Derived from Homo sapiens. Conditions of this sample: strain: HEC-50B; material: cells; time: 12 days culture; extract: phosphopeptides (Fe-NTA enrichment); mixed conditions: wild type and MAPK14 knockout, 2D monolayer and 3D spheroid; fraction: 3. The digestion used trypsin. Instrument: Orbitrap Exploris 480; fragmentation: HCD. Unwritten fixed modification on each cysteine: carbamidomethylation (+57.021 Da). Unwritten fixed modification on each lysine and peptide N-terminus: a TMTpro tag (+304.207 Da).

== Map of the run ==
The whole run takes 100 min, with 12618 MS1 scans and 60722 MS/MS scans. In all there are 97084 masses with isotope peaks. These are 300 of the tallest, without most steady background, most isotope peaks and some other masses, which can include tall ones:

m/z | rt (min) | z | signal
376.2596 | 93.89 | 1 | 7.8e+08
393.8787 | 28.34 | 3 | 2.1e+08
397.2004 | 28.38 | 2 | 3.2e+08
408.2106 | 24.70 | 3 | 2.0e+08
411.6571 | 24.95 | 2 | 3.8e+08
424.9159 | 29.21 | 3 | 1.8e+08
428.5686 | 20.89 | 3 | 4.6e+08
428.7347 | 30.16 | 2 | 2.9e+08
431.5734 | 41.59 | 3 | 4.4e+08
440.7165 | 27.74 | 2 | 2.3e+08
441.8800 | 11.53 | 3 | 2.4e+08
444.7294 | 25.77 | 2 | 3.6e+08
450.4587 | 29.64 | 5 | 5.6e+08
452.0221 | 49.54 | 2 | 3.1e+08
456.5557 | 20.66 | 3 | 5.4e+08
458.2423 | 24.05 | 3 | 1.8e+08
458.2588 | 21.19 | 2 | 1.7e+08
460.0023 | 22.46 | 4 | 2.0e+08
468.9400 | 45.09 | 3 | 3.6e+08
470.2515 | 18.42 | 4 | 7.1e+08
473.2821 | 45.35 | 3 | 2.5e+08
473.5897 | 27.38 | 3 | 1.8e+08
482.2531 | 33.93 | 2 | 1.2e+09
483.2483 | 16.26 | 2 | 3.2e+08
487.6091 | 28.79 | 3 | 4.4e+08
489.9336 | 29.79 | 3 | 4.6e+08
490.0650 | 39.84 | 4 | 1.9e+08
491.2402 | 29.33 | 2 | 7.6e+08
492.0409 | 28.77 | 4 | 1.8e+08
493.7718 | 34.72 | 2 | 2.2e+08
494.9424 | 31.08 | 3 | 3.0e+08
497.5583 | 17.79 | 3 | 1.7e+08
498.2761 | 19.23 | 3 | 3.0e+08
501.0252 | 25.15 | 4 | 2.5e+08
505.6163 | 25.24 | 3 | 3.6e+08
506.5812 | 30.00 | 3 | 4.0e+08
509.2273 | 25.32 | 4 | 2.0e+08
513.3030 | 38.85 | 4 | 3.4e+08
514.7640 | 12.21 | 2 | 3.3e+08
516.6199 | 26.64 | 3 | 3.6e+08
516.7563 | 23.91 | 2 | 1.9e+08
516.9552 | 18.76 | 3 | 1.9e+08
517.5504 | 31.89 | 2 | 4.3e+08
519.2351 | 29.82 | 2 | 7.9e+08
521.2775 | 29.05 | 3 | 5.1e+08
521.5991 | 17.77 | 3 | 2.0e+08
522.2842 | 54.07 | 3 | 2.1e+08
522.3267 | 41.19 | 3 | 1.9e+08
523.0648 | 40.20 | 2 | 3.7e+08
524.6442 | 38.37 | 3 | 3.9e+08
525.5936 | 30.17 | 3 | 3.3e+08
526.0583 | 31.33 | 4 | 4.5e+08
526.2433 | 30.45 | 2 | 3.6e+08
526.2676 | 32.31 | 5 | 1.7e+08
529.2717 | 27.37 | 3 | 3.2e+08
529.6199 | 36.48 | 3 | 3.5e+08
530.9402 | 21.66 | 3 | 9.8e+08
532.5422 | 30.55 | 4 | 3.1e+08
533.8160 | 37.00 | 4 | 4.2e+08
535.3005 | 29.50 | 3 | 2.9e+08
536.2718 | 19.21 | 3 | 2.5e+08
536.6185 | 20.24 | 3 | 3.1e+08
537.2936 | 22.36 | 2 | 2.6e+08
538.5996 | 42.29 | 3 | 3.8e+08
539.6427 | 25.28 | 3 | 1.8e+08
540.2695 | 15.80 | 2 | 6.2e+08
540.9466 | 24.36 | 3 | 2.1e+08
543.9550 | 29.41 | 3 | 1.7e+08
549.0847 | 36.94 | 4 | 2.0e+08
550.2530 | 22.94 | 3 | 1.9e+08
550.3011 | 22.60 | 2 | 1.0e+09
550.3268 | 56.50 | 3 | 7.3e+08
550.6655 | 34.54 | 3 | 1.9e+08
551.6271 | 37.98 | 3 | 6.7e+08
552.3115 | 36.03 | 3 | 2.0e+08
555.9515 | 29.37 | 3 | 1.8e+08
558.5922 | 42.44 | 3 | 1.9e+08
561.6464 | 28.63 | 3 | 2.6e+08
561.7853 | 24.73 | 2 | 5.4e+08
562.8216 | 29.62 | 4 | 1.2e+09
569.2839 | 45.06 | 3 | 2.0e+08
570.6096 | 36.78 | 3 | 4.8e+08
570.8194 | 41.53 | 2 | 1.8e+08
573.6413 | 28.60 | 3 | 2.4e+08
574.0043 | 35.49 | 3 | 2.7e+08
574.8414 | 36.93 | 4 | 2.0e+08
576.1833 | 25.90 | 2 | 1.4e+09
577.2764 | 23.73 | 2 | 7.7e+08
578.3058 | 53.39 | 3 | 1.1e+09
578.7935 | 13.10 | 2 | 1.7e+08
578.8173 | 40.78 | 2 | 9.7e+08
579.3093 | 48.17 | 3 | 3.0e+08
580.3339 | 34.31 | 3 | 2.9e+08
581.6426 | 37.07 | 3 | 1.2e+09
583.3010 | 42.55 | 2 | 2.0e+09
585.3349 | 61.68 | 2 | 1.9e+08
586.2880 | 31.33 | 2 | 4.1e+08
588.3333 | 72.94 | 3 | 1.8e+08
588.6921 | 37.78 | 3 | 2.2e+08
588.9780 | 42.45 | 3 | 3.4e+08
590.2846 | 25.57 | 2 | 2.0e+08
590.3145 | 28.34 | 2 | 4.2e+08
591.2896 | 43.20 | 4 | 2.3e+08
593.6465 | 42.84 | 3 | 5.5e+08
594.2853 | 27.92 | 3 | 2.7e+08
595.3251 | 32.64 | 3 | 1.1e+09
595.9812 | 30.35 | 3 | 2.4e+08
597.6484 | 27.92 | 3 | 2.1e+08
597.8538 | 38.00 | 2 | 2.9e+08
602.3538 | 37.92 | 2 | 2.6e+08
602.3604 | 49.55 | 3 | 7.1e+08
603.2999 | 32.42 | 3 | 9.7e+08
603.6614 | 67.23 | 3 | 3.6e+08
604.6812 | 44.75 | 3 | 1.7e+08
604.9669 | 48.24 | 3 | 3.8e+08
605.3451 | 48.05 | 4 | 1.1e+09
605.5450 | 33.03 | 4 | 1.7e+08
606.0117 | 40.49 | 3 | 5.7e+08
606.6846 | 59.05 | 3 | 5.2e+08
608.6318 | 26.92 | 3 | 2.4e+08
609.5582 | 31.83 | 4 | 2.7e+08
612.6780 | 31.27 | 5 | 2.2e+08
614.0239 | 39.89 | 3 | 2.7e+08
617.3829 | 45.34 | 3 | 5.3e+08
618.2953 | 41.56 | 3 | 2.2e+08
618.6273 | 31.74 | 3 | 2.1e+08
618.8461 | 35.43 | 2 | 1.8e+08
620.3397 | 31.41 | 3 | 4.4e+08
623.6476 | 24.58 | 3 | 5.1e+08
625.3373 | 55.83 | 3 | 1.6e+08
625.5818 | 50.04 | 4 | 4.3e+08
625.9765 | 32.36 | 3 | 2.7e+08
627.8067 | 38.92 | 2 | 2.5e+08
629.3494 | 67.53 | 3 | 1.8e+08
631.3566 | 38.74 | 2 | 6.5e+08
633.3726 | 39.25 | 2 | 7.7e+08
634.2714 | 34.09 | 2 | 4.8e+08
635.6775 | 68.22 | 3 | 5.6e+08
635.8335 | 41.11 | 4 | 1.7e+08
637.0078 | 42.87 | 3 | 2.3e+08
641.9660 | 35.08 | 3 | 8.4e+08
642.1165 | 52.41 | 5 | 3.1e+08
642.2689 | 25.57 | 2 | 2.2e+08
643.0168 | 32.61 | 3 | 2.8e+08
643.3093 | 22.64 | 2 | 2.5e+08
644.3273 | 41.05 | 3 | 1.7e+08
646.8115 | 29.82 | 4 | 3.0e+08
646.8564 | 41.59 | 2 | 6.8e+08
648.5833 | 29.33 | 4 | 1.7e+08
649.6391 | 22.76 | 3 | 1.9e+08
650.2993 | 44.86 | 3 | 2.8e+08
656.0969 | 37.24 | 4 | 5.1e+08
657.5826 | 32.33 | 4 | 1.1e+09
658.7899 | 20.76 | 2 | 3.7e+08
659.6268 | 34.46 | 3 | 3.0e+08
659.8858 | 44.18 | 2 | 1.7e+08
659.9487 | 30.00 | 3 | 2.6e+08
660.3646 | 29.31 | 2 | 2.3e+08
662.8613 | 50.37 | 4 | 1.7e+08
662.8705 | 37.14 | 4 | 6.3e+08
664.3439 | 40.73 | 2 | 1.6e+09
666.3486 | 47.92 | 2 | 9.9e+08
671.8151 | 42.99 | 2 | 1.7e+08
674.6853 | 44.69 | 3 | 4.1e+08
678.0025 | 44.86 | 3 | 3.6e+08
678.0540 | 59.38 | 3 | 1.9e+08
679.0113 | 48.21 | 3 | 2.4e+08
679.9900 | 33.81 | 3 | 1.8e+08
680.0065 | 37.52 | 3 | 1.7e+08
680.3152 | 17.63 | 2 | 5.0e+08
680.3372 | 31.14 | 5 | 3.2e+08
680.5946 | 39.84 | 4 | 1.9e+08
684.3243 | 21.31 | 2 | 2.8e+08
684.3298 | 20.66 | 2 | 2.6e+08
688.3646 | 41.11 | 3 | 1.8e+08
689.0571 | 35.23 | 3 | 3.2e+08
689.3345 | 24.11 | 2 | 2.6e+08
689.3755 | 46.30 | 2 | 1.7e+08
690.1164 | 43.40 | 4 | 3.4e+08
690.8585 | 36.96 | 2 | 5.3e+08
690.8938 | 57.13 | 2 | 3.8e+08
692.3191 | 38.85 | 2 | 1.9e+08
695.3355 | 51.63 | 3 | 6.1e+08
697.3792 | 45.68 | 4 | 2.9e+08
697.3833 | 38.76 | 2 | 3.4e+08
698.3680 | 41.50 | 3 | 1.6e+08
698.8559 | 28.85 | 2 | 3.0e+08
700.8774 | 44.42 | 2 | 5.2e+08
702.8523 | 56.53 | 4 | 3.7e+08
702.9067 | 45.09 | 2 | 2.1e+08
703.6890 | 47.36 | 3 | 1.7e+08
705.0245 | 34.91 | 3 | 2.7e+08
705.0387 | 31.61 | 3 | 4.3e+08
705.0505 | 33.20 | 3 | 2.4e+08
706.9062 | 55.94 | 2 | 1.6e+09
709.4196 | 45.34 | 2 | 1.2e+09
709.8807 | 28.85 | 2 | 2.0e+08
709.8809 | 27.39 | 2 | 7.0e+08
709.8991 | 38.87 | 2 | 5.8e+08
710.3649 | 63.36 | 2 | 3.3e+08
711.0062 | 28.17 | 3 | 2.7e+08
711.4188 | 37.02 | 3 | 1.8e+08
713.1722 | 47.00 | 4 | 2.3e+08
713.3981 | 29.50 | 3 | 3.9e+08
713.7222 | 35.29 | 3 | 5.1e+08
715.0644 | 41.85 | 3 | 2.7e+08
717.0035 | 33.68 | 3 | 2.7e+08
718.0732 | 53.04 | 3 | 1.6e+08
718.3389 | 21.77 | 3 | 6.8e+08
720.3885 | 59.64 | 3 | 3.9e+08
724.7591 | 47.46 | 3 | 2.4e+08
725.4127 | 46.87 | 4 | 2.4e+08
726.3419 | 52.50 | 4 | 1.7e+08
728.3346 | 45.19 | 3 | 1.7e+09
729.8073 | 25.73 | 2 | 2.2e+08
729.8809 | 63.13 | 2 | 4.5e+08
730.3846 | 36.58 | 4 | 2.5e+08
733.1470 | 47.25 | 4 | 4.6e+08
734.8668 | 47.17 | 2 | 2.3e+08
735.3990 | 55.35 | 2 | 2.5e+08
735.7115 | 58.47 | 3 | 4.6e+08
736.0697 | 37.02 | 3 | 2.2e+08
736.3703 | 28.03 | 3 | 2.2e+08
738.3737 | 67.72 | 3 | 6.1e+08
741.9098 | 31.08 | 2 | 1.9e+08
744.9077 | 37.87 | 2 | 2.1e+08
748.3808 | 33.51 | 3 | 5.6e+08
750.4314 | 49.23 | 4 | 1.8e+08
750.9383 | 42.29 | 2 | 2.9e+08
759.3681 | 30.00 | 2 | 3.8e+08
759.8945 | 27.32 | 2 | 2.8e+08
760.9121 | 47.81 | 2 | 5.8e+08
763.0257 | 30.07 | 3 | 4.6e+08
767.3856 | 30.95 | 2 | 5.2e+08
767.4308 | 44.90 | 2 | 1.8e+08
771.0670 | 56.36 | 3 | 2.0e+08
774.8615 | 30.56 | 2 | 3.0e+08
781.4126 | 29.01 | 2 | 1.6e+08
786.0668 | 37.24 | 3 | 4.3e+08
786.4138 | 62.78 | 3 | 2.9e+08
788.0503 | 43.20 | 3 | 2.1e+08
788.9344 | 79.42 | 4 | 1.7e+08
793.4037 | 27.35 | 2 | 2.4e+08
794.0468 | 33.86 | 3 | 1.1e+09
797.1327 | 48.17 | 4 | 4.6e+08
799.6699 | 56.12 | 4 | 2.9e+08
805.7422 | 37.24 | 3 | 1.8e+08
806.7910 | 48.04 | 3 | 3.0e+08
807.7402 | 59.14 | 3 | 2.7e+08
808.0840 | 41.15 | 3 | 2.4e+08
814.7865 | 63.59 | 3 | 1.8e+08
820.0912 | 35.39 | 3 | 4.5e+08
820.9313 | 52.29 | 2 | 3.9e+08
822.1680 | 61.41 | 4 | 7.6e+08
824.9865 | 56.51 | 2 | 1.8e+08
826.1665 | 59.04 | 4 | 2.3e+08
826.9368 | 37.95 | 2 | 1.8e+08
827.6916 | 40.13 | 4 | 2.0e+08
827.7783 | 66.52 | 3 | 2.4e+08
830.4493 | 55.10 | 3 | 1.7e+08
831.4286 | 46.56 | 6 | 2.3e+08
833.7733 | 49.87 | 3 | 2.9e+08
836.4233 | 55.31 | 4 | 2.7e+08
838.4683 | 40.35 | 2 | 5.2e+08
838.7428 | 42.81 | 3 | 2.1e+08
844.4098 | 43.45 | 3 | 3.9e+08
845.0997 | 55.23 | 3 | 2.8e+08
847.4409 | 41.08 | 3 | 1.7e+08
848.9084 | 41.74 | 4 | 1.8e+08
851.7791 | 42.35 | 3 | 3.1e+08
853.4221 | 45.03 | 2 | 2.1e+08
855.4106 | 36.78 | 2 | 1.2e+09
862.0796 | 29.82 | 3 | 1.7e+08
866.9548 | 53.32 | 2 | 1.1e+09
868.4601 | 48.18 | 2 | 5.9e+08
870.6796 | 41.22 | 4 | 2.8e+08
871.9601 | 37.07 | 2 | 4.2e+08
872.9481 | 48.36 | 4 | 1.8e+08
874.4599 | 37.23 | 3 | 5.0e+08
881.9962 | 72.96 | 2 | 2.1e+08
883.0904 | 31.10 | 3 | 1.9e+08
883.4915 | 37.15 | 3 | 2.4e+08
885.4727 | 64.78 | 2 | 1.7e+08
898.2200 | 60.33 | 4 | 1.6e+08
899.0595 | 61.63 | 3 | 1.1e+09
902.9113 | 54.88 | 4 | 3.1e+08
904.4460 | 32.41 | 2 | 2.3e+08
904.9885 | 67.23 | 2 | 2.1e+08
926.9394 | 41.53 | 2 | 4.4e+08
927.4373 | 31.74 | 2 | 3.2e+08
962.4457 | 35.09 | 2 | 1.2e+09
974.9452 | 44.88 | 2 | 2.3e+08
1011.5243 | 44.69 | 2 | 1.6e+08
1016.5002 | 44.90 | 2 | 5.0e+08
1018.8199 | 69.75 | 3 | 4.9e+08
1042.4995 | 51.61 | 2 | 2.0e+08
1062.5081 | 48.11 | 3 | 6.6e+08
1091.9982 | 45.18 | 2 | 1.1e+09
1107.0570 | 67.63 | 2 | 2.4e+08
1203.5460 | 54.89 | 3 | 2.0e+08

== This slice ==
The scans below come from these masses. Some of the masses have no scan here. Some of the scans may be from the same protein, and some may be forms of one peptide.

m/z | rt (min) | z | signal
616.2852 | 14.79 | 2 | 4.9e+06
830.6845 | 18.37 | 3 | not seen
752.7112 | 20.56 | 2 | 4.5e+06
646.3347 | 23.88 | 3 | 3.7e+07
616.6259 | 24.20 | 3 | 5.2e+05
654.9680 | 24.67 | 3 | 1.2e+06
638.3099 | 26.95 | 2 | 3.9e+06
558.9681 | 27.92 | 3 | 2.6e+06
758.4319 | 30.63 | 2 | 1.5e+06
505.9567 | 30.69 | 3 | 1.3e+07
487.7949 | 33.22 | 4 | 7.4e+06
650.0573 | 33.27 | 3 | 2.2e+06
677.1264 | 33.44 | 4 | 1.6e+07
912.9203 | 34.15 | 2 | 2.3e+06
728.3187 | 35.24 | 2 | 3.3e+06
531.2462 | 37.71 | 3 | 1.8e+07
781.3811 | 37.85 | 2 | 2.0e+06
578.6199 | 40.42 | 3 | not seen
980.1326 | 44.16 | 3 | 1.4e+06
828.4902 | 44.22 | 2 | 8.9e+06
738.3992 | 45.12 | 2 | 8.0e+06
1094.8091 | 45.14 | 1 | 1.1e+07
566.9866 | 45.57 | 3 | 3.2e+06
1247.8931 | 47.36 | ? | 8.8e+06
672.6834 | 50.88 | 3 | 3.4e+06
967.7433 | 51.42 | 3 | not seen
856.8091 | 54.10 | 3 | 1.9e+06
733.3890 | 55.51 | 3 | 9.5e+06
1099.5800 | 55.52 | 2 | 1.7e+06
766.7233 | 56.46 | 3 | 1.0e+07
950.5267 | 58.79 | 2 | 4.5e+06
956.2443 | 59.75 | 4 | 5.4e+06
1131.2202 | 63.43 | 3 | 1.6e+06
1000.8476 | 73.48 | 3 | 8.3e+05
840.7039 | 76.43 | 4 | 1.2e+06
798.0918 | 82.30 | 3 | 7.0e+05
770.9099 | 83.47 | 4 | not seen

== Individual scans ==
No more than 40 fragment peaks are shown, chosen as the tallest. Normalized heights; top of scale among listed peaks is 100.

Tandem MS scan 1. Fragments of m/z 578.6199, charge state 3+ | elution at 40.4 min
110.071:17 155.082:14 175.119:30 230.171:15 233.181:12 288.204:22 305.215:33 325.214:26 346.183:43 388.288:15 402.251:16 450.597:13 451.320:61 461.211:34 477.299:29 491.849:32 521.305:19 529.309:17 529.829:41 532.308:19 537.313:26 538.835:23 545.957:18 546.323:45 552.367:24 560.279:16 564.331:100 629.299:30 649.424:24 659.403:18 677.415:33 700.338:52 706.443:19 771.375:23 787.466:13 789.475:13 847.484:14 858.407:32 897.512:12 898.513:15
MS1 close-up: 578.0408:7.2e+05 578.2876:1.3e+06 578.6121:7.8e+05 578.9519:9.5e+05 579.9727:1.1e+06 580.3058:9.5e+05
ID: TASLTSAAS(ph)VDGNR, 99%
What each peak is: 175.119 is y1; 305.215 is whole tag; 346.183 is y3; 461.211 is y4; 477.299 is b2; 545.957 is precursor-H3PO4^3+; 546.323 is b3-H2O; 560.279 is y5; 564.331 is b3; 629.299 is y6-H3PO4; 649.424 is a4; 659.403 is b4-H2O; 677.415 is b4; 700.338 is y7-H3PO4; 771.375 is y8-H3PO4; 847.484 is b6-H2O; 858.407 is y9-H3PO4

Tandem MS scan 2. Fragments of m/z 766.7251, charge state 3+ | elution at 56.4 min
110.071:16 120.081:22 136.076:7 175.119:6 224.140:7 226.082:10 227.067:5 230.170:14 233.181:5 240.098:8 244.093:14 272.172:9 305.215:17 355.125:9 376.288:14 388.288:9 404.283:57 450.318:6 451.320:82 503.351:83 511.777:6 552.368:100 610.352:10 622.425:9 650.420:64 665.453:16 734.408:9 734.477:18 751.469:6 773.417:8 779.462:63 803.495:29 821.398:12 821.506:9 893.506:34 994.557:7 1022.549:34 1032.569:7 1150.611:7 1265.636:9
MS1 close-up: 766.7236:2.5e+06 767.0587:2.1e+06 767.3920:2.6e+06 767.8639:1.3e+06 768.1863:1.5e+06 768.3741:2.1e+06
ID: VVFENEQDNSS(ph)LTK, 90%; VVFENEQDNS(ph)SLTK, 10%
The peaks do not settle the modification site.
What each peak is, assuming the first: 120.081 is F immonium; 226.082 is int(EN-H2O); 244.093 is int(EN); 305.215 is whole tag; 376.288 is a1; 404.283 is b1; 451.320 is y1; 503.351 is b2; 552.368 is y2; 622.425 is a3; 650.420 is b3; 665.453 is y3; 734.477 is y4-H3PO4; 751.469 is a4; 779.462 is b4; 821.506 is y5-H3PO4; 893.506 is b5; 994.557 is a6; 1022.549 is b6; 1150.611 is b7; 1265.636 is b8

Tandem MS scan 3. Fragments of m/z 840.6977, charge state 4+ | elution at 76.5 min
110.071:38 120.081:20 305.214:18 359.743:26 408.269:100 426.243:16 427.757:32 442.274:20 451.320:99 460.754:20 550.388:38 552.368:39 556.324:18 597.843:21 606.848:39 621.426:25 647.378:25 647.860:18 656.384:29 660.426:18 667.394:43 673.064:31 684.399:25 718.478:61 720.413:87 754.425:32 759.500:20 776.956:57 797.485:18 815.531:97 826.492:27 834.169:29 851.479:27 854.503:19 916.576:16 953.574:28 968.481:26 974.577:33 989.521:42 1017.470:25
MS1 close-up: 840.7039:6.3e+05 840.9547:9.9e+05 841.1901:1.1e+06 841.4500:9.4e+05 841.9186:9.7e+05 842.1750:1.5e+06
ID: HIELGVTGGGS(ph)PEN(deam)GDGALLAITPPAVK, 90%
What each peak is: 110.071 is H immonium; 305.214 is whole tag; 359.743 is y4^2+; 408.269 is y5^2+; 427.757 is b5^2+; 442.274 is b1; 451.320 is y1; 550.388 is y2; 556.324 is b8^2+; 621.426 is y3; 647.860 is b11-H3PO4^2+; 684.399 is b3; 718.478 is y4; 797.485 is b4; 815.531 is y5; 854.503 is b5; 916.576 is y6; 953.574 is b6; 968.481 is b18-H3PO4^2+; 1017.470 is b18^2+

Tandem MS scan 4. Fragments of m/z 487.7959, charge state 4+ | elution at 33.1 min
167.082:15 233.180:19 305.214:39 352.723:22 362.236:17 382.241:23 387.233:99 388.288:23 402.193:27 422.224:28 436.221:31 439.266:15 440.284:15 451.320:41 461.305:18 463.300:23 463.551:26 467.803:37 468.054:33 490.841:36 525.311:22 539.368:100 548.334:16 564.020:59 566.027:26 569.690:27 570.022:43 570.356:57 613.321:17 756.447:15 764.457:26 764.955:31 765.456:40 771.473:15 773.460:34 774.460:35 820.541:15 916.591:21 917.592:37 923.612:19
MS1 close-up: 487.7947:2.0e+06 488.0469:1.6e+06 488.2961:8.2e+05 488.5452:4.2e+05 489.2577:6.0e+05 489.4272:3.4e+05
ID: GVSRS(ph)PPKK, 99%
What each peak is: 305.214 is whole tag; 352.723 is b4^2+; 362.236 is b1; 387.233 is b5-H3PO4^2+; 436.221 is b5^2+; 451.320 is y1; 461.305 is b2; 463.300 is precursor-H3PO4^4+; 463.551 is precursor-H3PO4^4+ M+1; 490.841 is y3^2+; 539.368 is y4^2+; 548.334 is b3; 773.460 is b5-H3PO4

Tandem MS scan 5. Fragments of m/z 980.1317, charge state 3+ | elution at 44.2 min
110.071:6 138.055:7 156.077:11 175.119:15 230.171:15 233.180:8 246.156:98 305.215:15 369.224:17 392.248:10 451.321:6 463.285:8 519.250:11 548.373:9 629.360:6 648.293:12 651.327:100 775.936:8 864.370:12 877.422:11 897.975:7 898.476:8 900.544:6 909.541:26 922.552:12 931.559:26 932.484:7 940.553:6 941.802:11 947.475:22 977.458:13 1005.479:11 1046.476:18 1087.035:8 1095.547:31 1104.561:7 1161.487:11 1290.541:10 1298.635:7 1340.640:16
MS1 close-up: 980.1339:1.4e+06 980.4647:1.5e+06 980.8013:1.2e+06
ID: SSGDPEQIKEDS(ph)LSEESADAR, 99%
What each peak is: 175.119 is y1; 246.156 is y2; 305.215 is whole tag; 392.248 is b1; 519.250 is y5; 648.293 is y6; 651.327 is b4; 775.936 is b9^2+; 864.370 is y8; 877.422 is b6; 897.975 is b11^2+; 898.476 is b11^2+ M+1; 900.544 is int(PEQIK); 932.484 is b12-H3PO4^2+; 947.475 is precursor-H3PO4^3+; 977.458 is y9; 1005.479 is b7; 1046.476 is y10-H3PO4; 1095.547 is y17-H3PO4^2+; 1290.541 is y12-H3PO4

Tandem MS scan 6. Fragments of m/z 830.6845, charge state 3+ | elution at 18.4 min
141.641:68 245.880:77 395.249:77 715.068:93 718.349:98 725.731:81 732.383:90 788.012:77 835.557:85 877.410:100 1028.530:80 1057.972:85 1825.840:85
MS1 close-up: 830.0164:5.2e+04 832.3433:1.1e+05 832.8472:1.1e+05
ID: unknown

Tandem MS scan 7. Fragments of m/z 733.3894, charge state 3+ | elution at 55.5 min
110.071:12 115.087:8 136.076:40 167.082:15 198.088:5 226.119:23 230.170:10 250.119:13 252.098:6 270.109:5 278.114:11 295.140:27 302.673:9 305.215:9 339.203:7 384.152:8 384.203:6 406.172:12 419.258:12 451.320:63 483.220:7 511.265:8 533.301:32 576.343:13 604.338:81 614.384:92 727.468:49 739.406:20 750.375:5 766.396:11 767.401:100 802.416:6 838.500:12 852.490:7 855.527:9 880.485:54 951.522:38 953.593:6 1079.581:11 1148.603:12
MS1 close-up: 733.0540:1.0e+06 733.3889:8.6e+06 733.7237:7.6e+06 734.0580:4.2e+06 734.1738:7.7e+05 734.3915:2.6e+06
ID: NNAYLAQS(ph)PQLYK, 99%
What each peak is: 136.076 is Y immonium; 226.119 is int(PQ); 305.215 is whole tag; 339.203 is int(PQL); 419.258 is b1; 451.320 is y1; 533.301 is b2; 576.343 is a3; 604.338 is b3; 614.384 is y2; 727.468 is y3; 739.406 is a4; 750.375 is b4-NH3; 767.401 is b4; 838.500 is y4-NH3; 852.490 is a5; 855.527 is y4; 880.485 is b5; 951.522 is b6; 1079.581 is b7; 1148.603 is b8-H3PO4

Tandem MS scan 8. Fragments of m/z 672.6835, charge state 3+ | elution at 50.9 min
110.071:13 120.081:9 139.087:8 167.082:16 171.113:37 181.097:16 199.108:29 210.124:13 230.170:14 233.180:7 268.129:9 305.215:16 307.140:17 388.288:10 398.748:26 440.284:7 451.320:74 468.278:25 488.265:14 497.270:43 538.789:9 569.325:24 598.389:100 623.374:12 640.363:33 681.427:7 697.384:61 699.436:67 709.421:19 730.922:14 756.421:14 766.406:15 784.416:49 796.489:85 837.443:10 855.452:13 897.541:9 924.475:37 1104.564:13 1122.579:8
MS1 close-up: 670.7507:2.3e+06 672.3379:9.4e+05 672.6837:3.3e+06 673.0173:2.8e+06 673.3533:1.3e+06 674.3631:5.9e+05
ID: YTAGSAS(ph)PTPTFK, 98%
What each peak is: 120.081 is F immonium; 171.113 is int(PT-CO); 181.097 is int(PT-H2O); 199.108 is int(PT); 305.215 is whole tag; 398.748 is y4^2+; 440.284 is a1; 451.320 is y1; 468.278 is b1; 569.325 is b2; 598.389 is y2; 640.363 is b3; 681.427 is y3-H2O; 697.384 is b4; 699.436 is y3; 756.421 is a5; 766.406 is b5-H2O; 784.416 is b5; 796.489 is y4; 837.443 is b6-H2O; 855.452 is b6; 897.541 is y5; 924.475 is b7-H3PO4; 1122.579 is b9-H3PO4

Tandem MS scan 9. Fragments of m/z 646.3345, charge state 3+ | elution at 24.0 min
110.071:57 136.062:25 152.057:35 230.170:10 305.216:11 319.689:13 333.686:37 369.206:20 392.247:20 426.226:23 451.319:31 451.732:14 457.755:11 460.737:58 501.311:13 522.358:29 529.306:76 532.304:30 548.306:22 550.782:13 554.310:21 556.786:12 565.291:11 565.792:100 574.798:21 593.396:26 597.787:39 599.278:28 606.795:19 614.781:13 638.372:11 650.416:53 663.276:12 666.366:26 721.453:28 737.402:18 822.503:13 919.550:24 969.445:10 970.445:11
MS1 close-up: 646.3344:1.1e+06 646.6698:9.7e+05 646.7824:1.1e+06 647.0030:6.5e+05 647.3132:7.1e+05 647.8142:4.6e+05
ID: SHHANS(ph)PTAGAAK, 99%
What each peak is: 110.071 is H immonium; 305.216 is whole tag; 333.686 is b3^2+; 369.206 is b4^2+; 392.247 is b1; 426.226 is b5^2+; 451.319 is y1; 460.737 is b6-H3PO4^2+; 501.311 is a2; 522.358 is y2; 529.306 is b2; 593.396 is y3; 638.372 is a3; 650.416 is y4; 666.366 is b3; 721.453 is y5; 737.402 is b4; 822.503 is y6; 919.550 is y7

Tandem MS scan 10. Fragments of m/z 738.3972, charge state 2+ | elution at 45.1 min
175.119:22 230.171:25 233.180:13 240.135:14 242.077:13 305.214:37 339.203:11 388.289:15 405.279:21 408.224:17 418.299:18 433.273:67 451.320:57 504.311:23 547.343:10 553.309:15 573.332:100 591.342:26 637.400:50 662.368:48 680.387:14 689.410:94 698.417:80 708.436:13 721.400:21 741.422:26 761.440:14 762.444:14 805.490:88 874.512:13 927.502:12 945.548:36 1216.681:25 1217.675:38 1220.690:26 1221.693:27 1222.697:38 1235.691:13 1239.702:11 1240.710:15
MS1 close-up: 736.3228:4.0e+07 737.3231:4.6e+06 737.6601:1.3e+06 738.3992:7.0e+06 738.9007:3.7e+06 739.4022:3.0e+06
ID: QAS(ph)PAWK, 99%
What each peak is: 305.214 is whole tag; 405.279 is a1; 433.273 is b1; 451.320 is y1; 504.311 is b2; 573.332 is b3-H3PO4; 637.400 is y2; 689.410 is precursor-H3PO4^2+; 708.436 is y3; 741.422 is b5-H3PO4; 805.490 is y4; 874.512 is y5-H3PO4; 927.502 is b6-H3PO4; 945.548 is y6-H3PO4

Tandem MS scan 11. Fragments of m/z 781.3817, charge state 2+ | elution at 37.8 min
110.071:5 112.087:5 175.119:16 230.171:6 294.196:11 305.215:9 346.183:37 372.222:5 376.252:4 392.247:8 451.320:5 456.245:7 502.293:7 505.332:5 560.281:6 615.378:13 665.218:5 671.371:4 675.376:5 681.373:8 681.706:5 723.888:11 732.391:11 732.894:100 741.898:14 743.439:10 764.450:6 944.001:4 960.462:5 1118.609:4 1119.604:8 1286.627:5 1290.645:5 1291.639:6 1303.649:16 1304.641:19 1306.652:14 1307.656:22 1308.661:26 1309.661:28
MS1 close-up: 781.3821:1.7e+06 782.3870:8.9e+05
Against scan 1, this peptide measures about 172.09 Da lighter. Recurring here: scan 1's y1, y3 and y5. Shifted by that mass: scan 1's b3 to 392.247 (b1 here), b4 to 505.332 (b2 here).
ID: SLTSAAS(ph)VDGNR, 85%; SLTS(ph)AASVDGNR, 10%; SLT(ph)SAASVDGNR, 5%
The peaks do not settle the modification site.
What each peak is, assuming the first: 112.087 is R-NH3 immonium; 175.119 is y1; 305.215 is whole tag; 346.183 is y3; 392.247 is b1; 505.332 is b2; 560.281 is y5; 732.391 is precursor-H3PO4^2+; 764.450 is b5; 1118.609 is b9-H3PO4

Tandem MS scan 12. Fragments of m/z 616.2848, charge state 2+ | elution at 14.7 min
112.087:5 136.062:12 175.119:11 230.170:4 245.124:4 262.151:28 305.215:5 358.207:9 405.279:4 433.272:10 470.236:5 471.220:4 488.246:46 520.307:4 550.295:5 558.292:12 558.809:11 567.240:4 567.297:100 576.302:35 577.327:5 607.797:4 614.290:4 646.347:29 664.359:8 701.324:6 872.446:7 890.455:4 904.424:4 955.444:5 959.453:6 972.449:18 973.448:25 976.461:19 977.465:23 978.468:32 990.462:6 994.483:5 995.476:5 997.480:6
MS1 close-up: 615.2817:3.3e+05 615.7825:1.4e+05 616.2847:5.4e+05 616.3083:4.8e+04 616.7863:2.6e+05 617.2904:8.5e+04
ID: QSGS(ph)PESR, 90%
What each peak is: 112.087 is R-NH3 immonium; 175.119 is y1; 245.124 is y2-NH3; 262.151 is y2; 305.215 is whole tag; 405.279 is a1; 433.272 is b1; 470.236 is y4-H2O; 471.220 is y4-NH3; 488.246 is y4; 520.307 is b2; 567.297 is precursor-H3PO4^2+; 577.327 is b3; 614.290 is y6-H3PO4; 646.347 is b4-H3PO4; 701.324 is y7-H3PO4; 872.446 is b6-H3PO4

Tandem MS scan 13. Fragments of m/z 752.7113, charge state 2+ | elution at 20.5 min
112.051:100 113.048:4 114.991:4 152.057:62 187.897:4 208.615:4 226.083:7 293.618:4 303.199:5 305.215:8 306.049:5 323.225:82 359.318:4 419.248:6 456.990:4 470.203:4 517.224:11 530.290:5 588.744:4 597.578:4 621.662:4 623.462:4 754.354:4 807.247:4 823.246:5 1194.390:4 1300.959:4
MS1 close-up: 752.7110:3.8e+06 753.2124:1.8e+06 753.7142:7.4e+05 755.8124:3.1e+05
ID: unidentified

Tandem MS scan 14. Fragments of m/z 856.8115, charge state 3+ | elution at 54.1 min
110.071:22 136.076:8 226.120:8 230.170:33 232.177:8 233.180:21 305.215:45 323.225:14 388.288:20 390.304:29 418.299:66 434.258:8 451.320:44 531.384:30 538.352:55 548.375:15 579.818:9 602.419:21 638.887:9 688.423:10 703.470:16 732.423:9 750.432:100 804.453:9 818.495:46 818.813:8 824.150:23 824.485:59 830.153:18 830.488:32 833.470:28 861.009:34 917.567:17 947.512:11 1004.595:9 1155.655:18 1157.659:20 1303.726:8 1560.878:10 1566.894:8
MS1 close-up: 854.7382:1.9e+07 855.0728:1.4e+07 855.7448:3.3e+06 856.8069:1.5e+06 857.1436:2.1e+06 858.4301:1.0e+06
ID: ILATDVSSKNT(ph)PDSK, 98%
What each peak is: 305.215 is whole tag; 390.304 is a1; 418.299 is b1; 451.320 is y1; 531.384 is b2; 538.352 is y2; 602.419 is b3; 703.470 is b4; 732.423 is y4-H2O; 750.432 is y4; 818.495 is b5; 824.150 is precursor-H3PO4^3+; 824.485 is precursor-H3PO4^3+ M+1; 833.470 is y5-H3PO4; 861.009 is b11-H3PO4^2+; 917.567 is b6; 947.512 is y6-H3PO4; 1004.595 is b7

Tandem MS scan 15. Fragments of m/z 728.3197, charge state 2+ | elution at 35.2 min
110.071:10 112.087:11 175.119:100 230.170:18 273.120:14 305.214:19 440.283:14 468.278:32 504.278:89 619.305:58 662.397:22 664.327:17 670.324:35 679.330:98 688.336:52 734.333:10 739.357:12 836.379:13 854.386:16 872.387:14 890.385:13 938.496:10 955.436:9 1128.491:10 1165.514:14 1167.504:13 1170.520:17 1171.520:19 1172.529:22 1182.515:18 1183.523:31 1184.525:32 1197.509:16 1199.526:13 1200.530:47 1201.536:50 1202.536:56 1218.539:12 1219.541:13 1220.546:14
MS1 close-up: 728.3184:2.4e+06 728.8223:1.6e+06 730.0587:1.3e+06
ID: YSS(ph)DDTLDR, 60%; YS(ph)SDDTLDR, 40%
The peaks do not settle the modification site.
What each peak is, assuming the first: 112.087 is R-NH3 immonium; 175.119 is y1; 273.120 is y2-NH3; 305.214 is whole tag; 440.283 is a1; 468.278 is b1; 504.278 is y4; 619.305 is y5; 679.330 is precursor-H3PO4^2+; 734.333 is y6; 739.357 is b4-H3PO4; 854.386 is b5-H3PO4; 890.385 is y8-H3PO4; 955.436 is b6-H3PO4

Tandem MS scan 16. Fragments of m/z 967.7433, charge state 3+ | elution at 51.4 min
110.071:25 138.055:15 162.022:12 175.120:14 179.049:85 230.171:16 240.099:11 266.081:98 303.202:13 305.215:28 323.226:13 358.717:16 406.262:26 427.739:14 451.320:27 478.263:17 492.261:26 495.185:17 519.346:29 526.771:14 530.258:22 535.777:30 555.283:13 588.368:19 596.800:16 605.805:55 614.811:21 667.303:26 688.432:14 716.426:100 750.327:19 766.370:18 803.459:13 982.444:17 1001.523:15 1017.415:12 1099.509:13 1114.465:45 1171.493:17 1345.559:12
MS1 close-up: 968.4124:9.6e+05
ID: TLS(ph)QSS(ph)ESGTLSSGPPGHTMEVSC selected as M+1, 65%; TLS(ph)QSSES(ph)GTLSSGPPGHTMEVSC selected as M+1, 15%; TLS(ph)QSSESGT(ph)LSSGPPGHTMEVSC selected as M+1, 10%
The peaks do not settle the modification site.
What each peak is, assuming the first: 110.071 is H immonium; 179.049 is y1; 266.081 is y2; 305.215 is whole tag; 406.262 is b1; 519.346 is b2; 588.368 is b3-H3PO4; 716.426 is b4-H3PO4; 803.459 is b5-H3PO4; 1017.415 is y9; 1099.509 is b7-H3PO4; 1114.465 is y10; 1171.493 is y11; 1345.559 is y13

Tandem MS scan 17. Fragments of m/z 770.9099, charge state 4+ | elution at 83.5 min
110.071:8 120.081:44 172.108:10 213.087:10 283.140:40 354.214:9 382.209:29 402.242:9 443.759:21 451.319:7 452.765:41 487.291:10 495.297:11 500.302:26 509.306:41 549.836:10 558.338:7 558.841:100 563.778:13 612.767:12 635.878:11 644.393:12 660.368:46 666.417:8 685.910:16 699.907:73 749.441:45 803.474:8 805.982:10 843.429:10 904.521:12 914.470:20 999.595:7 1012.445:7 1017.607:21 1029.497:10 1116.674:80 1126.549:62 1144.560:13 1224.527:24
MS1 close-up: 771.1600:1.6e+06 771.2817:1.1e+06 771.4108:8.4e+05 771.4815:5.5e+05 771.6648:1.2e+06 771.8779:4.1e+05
ID: LFTHTIVPGQVLFVPDANS(ph)PSSTLR, 99%
What each peak is: 110.071 is H immonium; 120.081 is F immonium; 213.087 is int(PD); 283.140 is int(PGQ); 382.209 is int(VPGQ); 402.242 is b4^2+; 443.759 is b5-H2O^2+; 452.765 is b5^2+; 500.302 is b6-H2O^2+; 509.306 is b6^2+; 549.836 is b7-H2O^2+; 558.841 is b7^2+; 563.778 is y11-H3PO4^2+; 612.767 is y11^2+; 635.878 is b9^2+; 660.368 is y6; 666.417 is b3; 699.907 is b10^2+; 749.441 is b11^2+; 803.474 is b4; 805.982 is b12^2+; 843.429 is y8-H3PO4; 904.521 is b5; 914.470 is y9-H3PO4; 999.595 is b6-H2O; 1012.445 is y9; 1017.607 is b6; 1029.497 is y10-H3PO4; 1116.674 is b7; 1126.549 is y11-H3PO4; 1224.527 is y11

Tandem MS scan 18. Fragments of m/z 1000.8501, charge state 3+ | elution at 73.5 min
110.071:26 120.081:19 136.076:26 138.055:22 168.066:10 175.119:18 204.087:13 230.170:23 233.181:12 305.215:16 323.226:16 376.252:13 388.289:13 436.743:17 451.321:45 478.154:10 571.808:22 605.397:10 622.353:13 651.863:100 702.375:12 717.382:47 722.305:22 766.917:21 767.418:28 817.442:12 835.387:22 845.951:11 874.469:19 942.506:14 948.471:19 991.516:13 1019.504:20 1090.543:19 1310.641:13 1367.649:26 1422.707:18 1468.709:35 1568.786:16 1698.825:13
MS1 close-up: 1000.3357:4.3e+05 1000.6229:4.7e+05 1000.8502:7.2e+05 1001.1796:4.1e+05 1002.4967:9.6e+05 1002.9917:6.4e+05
ID: AKYESDMVTGGYAALINLCCR, 99%
What each peak is: 136.076 is Y immonium; 175.119 is y1; 305.215 is whole tag; 376.252 is b1; 478.154 is y3-NH3; 651.863 is b6^2+; 717.382 is b7^2+; 722.305 is y5; 766.917 is b8^2+; 767.418 is b8^2+ M+1; 817.442 is b9^2+; 835.387 is y6; 845.951 is b10^2+; 874.469 is b11^2+; 948.471 is y7; 991.516 is b13^2+; 1019.504 is y8; 1090.543 is y9; 1310.641 is y11; 1367.649 is y12; 1468.709 is y13; 1698.825 is y15

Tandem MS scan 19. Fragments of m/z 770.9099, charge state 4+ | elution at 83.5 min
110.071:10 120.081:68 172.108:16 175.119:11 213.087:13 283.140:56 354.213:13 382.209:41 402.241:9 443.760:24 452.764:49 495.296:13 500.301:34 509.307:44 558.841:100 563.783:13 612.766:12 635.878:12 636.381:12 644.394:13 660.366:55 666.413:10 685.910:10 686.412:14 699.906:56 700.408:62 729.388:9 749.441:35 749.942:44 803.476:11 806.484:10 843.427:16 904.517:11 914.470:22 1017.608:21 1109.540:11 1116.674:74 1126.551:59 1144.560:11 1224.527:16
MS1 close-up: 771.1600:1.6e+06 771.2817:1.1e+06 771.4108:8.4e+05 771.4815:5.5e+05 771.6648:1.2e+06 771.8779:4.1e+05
Same precursor as scan 17 and at about the same time. Shared peaks include that scan's b7, b7^2+, b9^2+, b10^2+, b11^2+, y6, y11 and y11^2+.
ID: LFTHTIVPGQVLFVPDANS(ph)PSSTLR, 98%
What each peak is: 110.071 is H immonium; 120.081 is F immonium; 175.119 is y1; 213.087 is int(PD); 283.140 is int(PGQ); 382.209 is int(VPGQ); 402.241 is b4^2+; 443.760 is b5-H2O^2+; 452.764 is b5^2+; 495.296 is int(PGQVL); 500.301 is b6-H2O^2+; 509.307 is b6^2+; 558.841 is b7^2+; 563.783 is y11-H3PO4^2+; 612.766 is y11^2+; 635.878 is b9^2+; 636.381 is b9^2+ M+1; 660.366 is y6; 666.413 is b3; 699.906 is b10^2+; 700.408 is b10^2+ M+1; 729.388 is y7-H3PO4; 749.441 is b11^2+; 749.942 is b11^2+ M+1; 803.476 is b4; 843.427 is y8-H3PO4; 904.517 is b5; 914.470 is y9-H3PO4; 1017.608 is b6; 1116.674 is b7; 1126.551 is y11-H3PO4; 1224.527 is y11

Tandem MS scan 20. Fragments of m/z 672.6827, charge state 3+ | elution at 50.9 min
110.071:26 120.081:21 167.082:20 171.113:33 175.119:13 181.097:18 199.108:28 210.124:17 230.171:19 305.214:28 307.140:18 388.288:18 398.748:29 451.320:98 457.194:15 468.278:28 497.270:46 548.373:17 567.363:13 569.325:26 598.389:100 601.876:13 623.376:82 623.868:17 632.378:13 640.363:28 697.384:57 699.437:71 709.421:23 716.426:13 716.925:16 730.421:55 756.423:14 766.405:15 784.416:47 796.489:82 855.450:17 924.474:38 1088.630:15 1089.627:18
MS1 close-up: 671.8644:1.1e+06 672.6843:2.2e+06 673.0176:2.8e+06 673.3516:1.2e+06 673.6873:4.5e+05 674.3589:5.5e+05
The same precursor as scan 8 and at about the same time. Shared peaks include that scan's b4, b5, b6, y1, y2, y3, y4 and y4^2+.
ID: YTAGSAS(ph)PTPTFK, 95%
What each peak is: 120.081 is F immonium; 171.113 is int(PT-CO); 181.097 is int(PT-H2O); 199.108 is int(PT); 305.214 is whole tag; 398.748 is y4^2+; 451.320 is y1; 468.278 is b1; 569.325 is b2; 598.389 is y2; 640.363 is b3; 697.384 is b4; 699.437 is y3; 756.423 is a5; 766.405 is b5-H2O; 784.416 is b5; 796.489 is y4; 855.450 is b6; 924.474 is b7-H3PO4

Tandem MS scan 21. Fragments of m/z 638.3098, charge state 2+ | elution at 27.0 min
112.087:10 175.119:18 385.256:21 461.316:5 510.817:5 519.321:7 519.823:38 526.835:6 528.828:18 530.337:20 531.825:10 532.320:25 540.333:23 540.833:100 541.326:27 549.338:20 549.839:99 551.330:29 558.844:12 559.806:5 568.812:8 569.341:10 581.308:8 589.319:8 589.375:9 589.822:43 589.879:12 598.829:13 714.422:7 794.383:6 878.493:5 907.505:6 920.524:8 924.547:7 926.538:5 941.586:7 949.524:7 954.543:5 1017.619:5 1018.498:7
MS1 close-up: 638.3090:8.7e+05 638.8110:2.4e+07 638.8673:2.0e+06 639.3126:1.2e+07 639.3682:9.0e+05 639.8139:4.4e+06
ID: unassigned

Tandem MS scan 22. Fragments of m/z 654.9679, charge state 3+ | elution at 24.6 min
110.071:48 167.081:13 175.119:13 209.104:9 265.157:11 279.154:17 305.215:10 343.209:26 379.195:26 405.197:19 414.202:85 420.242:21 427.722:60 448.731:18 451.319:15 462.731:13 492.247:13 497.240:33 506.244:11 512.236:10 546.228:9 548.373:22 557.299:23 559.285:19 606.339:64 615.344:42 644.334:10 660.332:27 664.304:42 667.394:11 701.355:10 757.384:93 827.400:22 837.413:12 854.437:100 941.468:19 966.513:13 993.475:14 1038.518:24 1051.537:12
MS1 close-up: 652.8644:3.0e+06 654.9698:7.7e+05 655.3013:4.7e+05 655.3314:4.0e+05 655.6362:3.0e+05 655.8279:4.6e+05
ID: DHSGGS(ph)PSPPTSEPAR, 99%
What each peak is: 110.071 is H immonium; 175.119 is y1; 279.154 is b2^2+; 305.215 is whole tag; 343.209 is y3; 379.195 is y7^2+; 414.202 is b6-H3PO4^2+; 420.242 is b1; 427.722 is y8^2+; 462.731 is b7-H3PO4^2+; 506.244 is b8-H3PO4^2+; 512.236 is int(PPTSE); 546.228 is b8-H2O^2+; 557.299 is b2; 559.285 is y5; 644.334 is b3; 660.332 is y6; 701.355 is b4; 757.384 is y7; 827.400 is b6-H3PO4; 837.413 is y8-NH3; 854.437 is y8; 941.468 is y9; 1038.518 is y10

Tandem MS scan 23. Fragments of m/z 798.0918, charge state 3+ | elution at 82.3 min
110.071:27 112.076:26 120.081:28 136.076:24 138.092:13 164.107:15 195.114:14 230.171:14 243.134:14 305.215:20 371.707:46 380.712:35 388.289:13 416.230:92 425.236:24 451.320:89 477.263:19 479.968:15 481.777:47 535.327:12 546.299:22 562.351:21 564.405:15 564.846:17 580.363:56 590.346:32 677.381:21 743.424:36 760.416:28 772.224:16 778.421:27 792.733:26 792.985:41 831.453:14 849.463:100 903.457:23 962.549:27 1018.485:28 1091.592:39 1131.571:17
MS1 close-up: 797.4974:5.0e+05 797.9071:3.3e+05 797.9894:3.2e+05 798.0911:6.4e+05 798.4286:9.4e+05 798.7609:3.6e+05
ID: GDLSTALEVAIDCYEK, 99%
What each peak is: 136.076 is Y immonium; 243.134 is int(LE); 305.215 is whole tag; 451.320 is y1; 477.263 is b2; 562.351 is a3; 580.363 is y2; 590.346 is b3; 677.381 is b4; 743.424 is y3; 760.416 is b5-H2O; 778.421 is b5; 831.453 is b6-H2O; 849.463 is b6; 903.457 is y4; 962.549 is b7; 1018.485 is y5; 1091.592 is b8; 1131.571 is y6

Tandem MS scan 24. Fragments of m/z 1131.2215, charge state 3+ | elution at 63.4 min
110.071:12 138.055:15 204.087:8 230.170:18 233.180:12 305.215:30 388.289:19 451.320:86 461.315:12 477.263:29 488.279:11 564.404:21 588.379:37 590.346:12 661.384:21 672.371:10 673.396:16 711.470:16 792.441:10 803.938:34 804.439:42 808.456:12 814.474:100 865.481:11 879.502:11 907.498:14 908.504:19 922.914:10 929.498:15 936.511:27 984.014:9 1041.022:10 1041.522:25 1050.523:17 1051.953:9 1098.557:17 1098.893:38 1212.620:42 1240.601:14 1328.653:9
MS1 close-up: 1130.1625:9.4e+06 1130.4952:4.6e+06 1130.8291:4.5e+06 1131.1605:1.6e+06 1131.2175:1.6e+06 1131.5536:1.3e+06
ID: GDLAFGAPGPRPPS(ph)PFDDPADDPEHK selected as M+1, 99%
What each peak is: 110.071 is H immonium; 305.215 is whole tag; 451.320 is y1; 477.263 is b2; 588.379 is y2; 590.346 is b3; 661.384 is b4; 672.371 is b11^2+; 803.938 is b14-H3PO4^2+; 804.439 is b14-H3PO4^2+ M+1; 808.456 is b5; 814.474 is y4; 865.481 is b6; 929.498 is y5; 936.511 is b7; 1041.022 is b18-H3PO4^2+; 1041.522 is b18-H3PO4^2+ M+1; 1212.620 is y8

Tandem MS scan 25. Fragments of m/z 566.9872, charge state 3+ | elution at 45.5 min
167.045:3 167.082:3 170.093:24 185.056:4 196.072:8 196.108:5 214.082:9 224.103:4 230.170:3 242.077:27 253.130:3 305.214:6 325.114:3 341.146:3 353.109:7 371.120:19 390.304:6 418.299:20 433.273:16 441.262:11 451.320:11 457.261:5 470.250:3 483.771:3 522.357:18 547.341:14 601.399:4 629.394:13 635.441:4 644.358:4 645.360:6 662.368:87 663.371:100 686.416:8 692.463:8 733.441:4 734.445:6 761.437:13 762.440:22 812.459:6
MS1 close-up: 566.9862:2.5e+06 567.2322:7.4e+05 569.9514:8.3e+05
ID: GAPVGGS(ph)PGLAK, 99%
What each peak is: 305.214 is whole tag; 433.273 is b2; 451.320 is y1; 470.250 is y6-NH3^2+; 522.357 is y2; 601.399 is a4; 629.394 is b4; 635.441 is y3; 686.416 is b5; 692.463 is y4; 812.459 is b7-H3PO4

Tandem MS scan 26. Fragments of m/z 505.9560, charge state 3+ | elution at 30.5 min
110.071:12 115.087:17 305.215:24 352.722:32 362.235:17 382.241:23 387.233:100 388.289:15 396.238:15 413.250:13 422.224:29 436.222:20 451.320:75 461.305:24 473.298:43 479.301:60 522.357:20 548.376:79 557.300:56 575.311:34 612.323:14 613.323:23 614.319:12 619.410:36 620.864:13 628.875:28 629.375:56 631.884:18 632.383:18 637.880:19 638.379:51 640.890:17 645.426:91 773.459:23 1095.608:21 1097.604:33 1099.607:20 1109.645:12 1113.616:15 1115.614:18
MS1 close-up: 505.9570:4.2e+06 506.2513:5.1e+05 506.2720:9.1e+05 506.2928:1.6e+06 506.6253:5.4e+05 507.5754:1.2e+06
Relative to scan 4, this peptide measures about 432.31 Da lighter. Recurring here: scan 4's b1, b2, b4^2+, b5^2+ and y1.
ID: GVSRS(ph)PPK, 98%
What each peak is: 305.215 is whole tag; 352.722 is b4^2+; 362.235 is b1; 387.233 is b5-H3PO4^2+; 436.222 is b5^2+; 451.320 is y1; 461.305 is b2; 473.298 is precursor-H3PO4^3+; 548.376 is y2; 645.426 is y3; 773.459 is b5-H3PO4

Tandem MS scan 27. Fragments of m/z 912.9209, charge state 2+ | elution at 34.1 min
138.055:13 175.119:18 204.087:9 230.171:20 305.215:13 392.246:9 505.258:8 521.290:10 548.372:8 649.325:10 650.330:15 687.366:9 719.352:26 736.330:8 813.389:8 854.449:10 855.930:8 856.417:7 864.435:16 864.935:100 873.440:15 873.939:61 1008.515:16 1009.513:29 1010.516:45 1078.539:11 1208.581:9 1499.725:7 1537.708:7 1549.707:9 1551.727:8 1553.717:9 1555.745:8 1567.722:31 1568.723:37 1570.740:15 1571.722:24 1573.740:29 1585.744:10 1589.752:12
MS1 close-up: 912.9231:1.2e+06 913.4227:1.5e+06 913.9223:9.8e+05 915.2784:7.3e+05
ID: SEES(ph)PVYSNSSVR, 99%
What each peak is: 175.119 is y1; 305.215 is whole tag; 392.246 is b1; 521.290 is b2; 649.325 is y6; 650.330 is b3; 719.352 is b4-H3PO4; 1008.515 is y9; 1078.539 is b7-H3PO4

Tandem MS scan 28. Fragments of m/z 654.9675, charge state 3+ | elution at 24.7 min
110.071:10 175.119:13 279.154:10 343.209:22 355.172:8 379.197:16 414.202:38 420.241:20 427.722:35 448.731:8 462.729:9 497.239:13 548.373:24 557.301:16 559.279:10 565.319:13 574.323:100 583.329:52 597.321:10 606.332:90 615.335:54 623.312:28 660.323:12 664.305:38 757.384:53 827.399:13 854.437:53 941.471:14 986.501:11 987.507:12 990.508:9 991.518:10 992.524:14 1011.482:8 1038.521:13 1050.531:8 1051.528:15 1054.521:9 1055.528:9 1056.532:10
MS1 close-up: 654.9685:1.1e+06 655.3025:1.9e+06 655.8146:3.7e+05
Same precursor as scan 22 and at about the same time. The peaks in common include that scan's y3, y5, y7, y7^2+, y8, y8^2+, y9 and y10.
ID: DHSGGS(ph)PSPPTSEPAR, 70%; DHS(ph)GGSPSPPTSEPAR, 30%
The peaks do not settle the modification site.
What each peak is, assuming the first: 110.071 is H immonium; 175.119 is y1; 279.154 is b2^2+; 343.209 is y3; 379.197 is y7^2+; 414.202 is b6-H3PO4^2+; 420.241 is b1; 427.722 is y8^2+; 462.729 is b7-H3PO4^2+; 557.301 is b2; 559.279 is y5; 757.384 is y7; 827.399 is b6-H3PO4; 854.437 is y8; 941.471 is y9; 1011.482 is b8-H3PO4; 1038.521 is y10

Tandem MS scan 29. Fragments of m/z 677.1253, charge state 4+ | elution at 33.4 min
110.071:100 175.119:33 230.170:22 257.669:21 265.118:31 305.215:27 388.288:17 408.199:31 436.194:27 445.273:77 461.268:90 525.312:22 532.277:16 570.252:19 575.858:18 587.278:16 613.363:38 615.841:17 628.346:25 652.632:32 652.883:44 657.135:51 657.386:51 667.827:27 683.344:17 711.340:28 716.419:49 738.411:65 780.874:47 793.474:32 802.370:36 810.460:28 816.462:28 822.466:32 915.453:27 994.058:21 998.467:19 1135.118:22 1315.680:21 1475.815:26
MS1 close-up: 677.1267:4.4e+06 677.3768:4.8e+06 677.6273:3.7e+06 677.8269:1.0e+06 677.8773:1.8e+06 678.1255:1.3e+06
ID: SS(ph)PAAKPGSTPSRPSSAK, 50%; S(ph)SPAAKPGSTPSRPSSAK, 10%
The peaks do not settle the modification site.
What each peak is, assuming the first: 305.215 is whole tag; 461.268 is b2-H3PO4; 615.841 is b6^2+; 652.632 is precursor-H3PO4^4+; 652.883 is precursor-H3PO4^4+ M+1; 716.419 is y16^3+; 738.411 is y12^2+; 793.474 is y5; 1475.815 is y12

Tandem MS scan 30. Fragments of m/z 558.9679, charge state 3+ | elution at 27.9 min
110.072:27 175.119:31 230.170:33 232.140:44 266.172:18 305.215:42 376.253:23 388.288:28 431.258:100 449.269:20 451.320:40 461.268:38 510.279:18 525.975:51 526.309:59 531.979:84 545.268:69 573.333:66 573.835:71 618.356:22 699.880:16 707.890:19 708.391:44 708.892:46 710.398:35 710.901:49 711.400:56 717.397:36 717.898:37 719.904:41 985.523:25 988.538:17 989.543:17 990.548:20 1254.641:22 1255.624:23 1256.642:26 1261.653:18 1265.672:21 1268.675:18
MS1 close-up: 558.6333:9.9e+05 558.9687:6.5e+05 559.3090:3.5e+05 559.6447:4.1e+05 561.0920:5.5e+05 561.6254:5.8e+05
ID: GS(ph)PAKPSEGR selected as M+1, 70%
What each peak is: 175.119 is y1; 232.140 is y2; 305.215 is whole tag; 431.258 is b2-H3PO4; 525.975 is precursor-H3PO4^3+; 526.309 is precursor-H3PO4^3+ M+1; 545.268 is y5; 573.333 is y8^2+; 573.835 is y8^2+ M+1

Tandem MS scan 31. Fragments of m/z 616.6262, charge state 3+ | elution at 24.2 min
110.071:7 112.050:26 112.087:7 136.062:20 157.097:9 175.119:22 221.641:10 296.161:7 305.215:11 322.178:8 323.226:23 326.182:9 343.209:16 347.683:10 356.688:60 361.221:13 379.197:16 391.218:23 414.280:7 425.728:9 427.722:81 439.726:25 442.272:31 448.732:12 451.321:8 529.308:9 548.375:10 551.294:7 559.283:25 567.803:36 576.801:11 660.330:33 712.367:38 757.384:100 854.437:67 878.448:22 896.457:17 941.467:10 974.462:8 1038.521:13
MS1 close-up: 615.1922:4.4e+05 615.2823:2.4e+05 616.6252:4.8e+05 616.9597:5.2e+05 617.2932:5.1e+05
Compared with scan 22, this peptide measures about 115.03 Da lighter. Recurring here: that scan's y5, y6, y7, y7^2+, y8, y8^2+, y9 and y10. Moved by the same mass, divided by the ion's charge: scan 22's b2 to 442.272 (b1 here), b2^2+ to 221.641 (b1^2+ here), b3 to 529.308 (b2 here).
ID: HSGGS(ph)PSPPTSEPAR, 99%
What each peak is: 110.071 is H immonium; 112.087 is R-NH3 immonium; 175.119 is y1; 221.641 is b1^2+; 296.161 is int(PPT); 305.215 is whole tag; 322.178 is b4^2+; 326.182 is y3-NH3; 343.209 is y3; 356.688 is b5-H3PO4^2+; 379.197 is y7^2+; 414.280 is a1; 427.722 is y8^2+; 442.272 is b1; 448.732 is b7-H3PO4^2+; 529.308 is b2; 559.283 is y5; 660.330 is y6; 712.367 is b5-H3PO4; 757.384 is y7; 854.437 is y8; 896.457 is b7-H3PO4; 941.467 is y9; 1038.521 is y10

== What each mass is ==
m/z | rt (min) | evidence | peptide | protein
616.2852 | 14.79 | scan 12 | QSGS(ph)PESR | NCOA7
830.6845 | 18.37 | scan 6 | no label | -
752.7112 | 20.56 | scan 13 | no label | -
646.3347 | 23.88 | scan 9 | SHHANS(ph)PTAGAAK | MAPRE2
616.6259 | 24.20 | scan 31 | HSGGS(ph)PSPPTSEPAR | SNIP1
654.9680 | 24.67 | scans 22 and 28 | DHSGGS(ph)PSPPTSEPAR | SNIP1
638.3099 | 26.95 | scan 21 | no label | -
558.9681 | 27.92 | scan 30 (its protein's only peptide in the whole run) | GS(ph)PAKPSEGR selected as M+1 (uncertain) | NDUFV3, if the peptide is right (rests on one peptide)
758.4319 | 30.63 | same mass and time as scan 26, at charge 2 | GVSRS(ph)PPK | SNIP1
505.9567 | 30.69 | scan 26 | GVSRS(ph)PPK | SNIP1
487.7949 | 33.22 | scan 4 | GVSRS(ph)PPKK | SNIP1
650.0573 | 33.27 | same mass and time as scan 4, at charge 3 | GVSRS(ph)PPKK | SNIP1
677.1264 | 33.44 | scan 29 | SS(ph)PAAKPGSTPSRPSSAK (only a guess) | MAPRE2, if the peptide is right
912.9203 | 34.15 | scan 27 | SEES(ph)PVYSNSSVR | CENPC
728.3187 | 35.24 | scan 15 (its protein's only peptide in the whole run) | YSS(ph)DDTLDR (site uncertain) | SCEL (rests on one peptide)
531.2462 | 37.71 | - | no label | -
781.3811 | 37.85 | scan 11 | SLTSAAS(ph)VDGNR (site uncertain) | NDRG2
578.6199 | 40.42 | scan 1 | TASLTSAAS(ph)VDGNR | NDRG2
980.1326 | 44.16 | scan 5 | SSGDPEQIKEDS(ph)LSEESADAR | RIOK2
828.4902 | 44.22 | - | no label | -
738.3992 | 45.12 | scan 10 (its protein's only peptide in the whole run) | QAS(ph)PAWK | MEA1 (rests on one peptide)
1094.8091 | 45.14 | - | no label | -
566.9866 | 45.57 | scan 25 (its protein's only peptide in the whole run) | GAPVGGS(ph)PGLAK | SRCAP (rests on one peptide)
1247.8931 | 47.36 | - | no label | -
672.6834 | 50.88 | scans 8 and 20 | YTAGSAS(ph)PTPTFK | BLTP1
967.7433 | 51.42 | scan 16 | TLS(ph)QSS(ph)ESGTLSSGPPGHTMEVSC selected as M+1 (site uncertain) | NDRG2
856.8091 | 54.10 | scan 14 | ILATDVSSKNT(ph)PDSK | CENPC
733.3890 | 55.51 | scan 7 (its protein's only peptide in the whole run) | NNAYLAQS(ph)PQLYK | DARS1 (rests on one peptide)
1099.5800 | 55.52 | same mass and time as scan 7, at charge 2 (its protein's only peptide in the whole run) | NNAYLAQS(ph)PQLYK | DARS1 (rests on one peptide)
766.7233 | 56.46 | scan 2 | VVFENEQDNSS(ph)LTK (site uncertain) | BLTP1
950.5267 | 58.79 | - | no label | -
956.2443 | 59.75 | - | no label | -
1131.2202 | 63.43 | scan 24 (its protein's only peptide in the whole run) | GDLAFGAPGPRPPS(ph)PFDDPADDPEHK selected as M+1 | MED12 (rests on one peptide)
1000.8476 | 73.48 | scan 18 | AKYESDMVTGGYAALINLCCR | LRPPRC
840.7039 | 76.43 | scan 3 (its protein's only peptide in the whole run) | HIELGVTGGGS(ph)PEN(deam)GDGALLAITPPAVK | SRCAP (rests on one peptide)
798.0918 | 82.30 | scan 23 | GDLSTALEVAIDCYEK | LRPPRC
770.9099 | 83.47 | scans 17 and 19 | LFTHTIVPGQVLFVPDANS(ph)PSSTLR | NCOA7

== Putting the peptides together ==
- Scans 1, 11 and 16: 3 peptides of Protein NDRG2 (NDRG2, Q9UN36). These scans cover residues 330-343 and 348-371 of its 371 residues.
- Scans 2, 8 and 20: 2 peptides of Bridge-like lipid transfer protein family member 1 (BLTP1, Q2LD37). These scans cover residues 2597-2609 and 2745-2758 of its 5005 residues.
- Scans 3 and 25: 2 peptides of Helicase SRCAP (SRCAP, Q6ZRS2). These scans cover residues 2830-2857 and 3142-3153 of its 3230 residues.
- Scans 4, 22, 26, 28 and 31: 4 peptides of Smad nuclear-interacting protein 1 (SNIP1, Q8TAD8). These scans cover residues 47-62 and 72-80 of its 396 residues.
- Scans 12, 17 and 19: 2 peptides of Nuclear receptor coactivator 7 (NCOA7, Q8NI08). These scans cover residues 144-168 and 499-506 of its 942 residues.
- Scans 14 and 27: 2 peptides of Centromere protein C (CENPC, Q03188). These scans cover residues 120-134 and 535-547 of its 943 residues.
- Scans 18 and 23: 2 peptides of Leucine-rich PPR motif-containing protein, mitochondrial (LRPPRC, P42704). These scans cover residues 703-723 and 836-851 of its 1394 residues.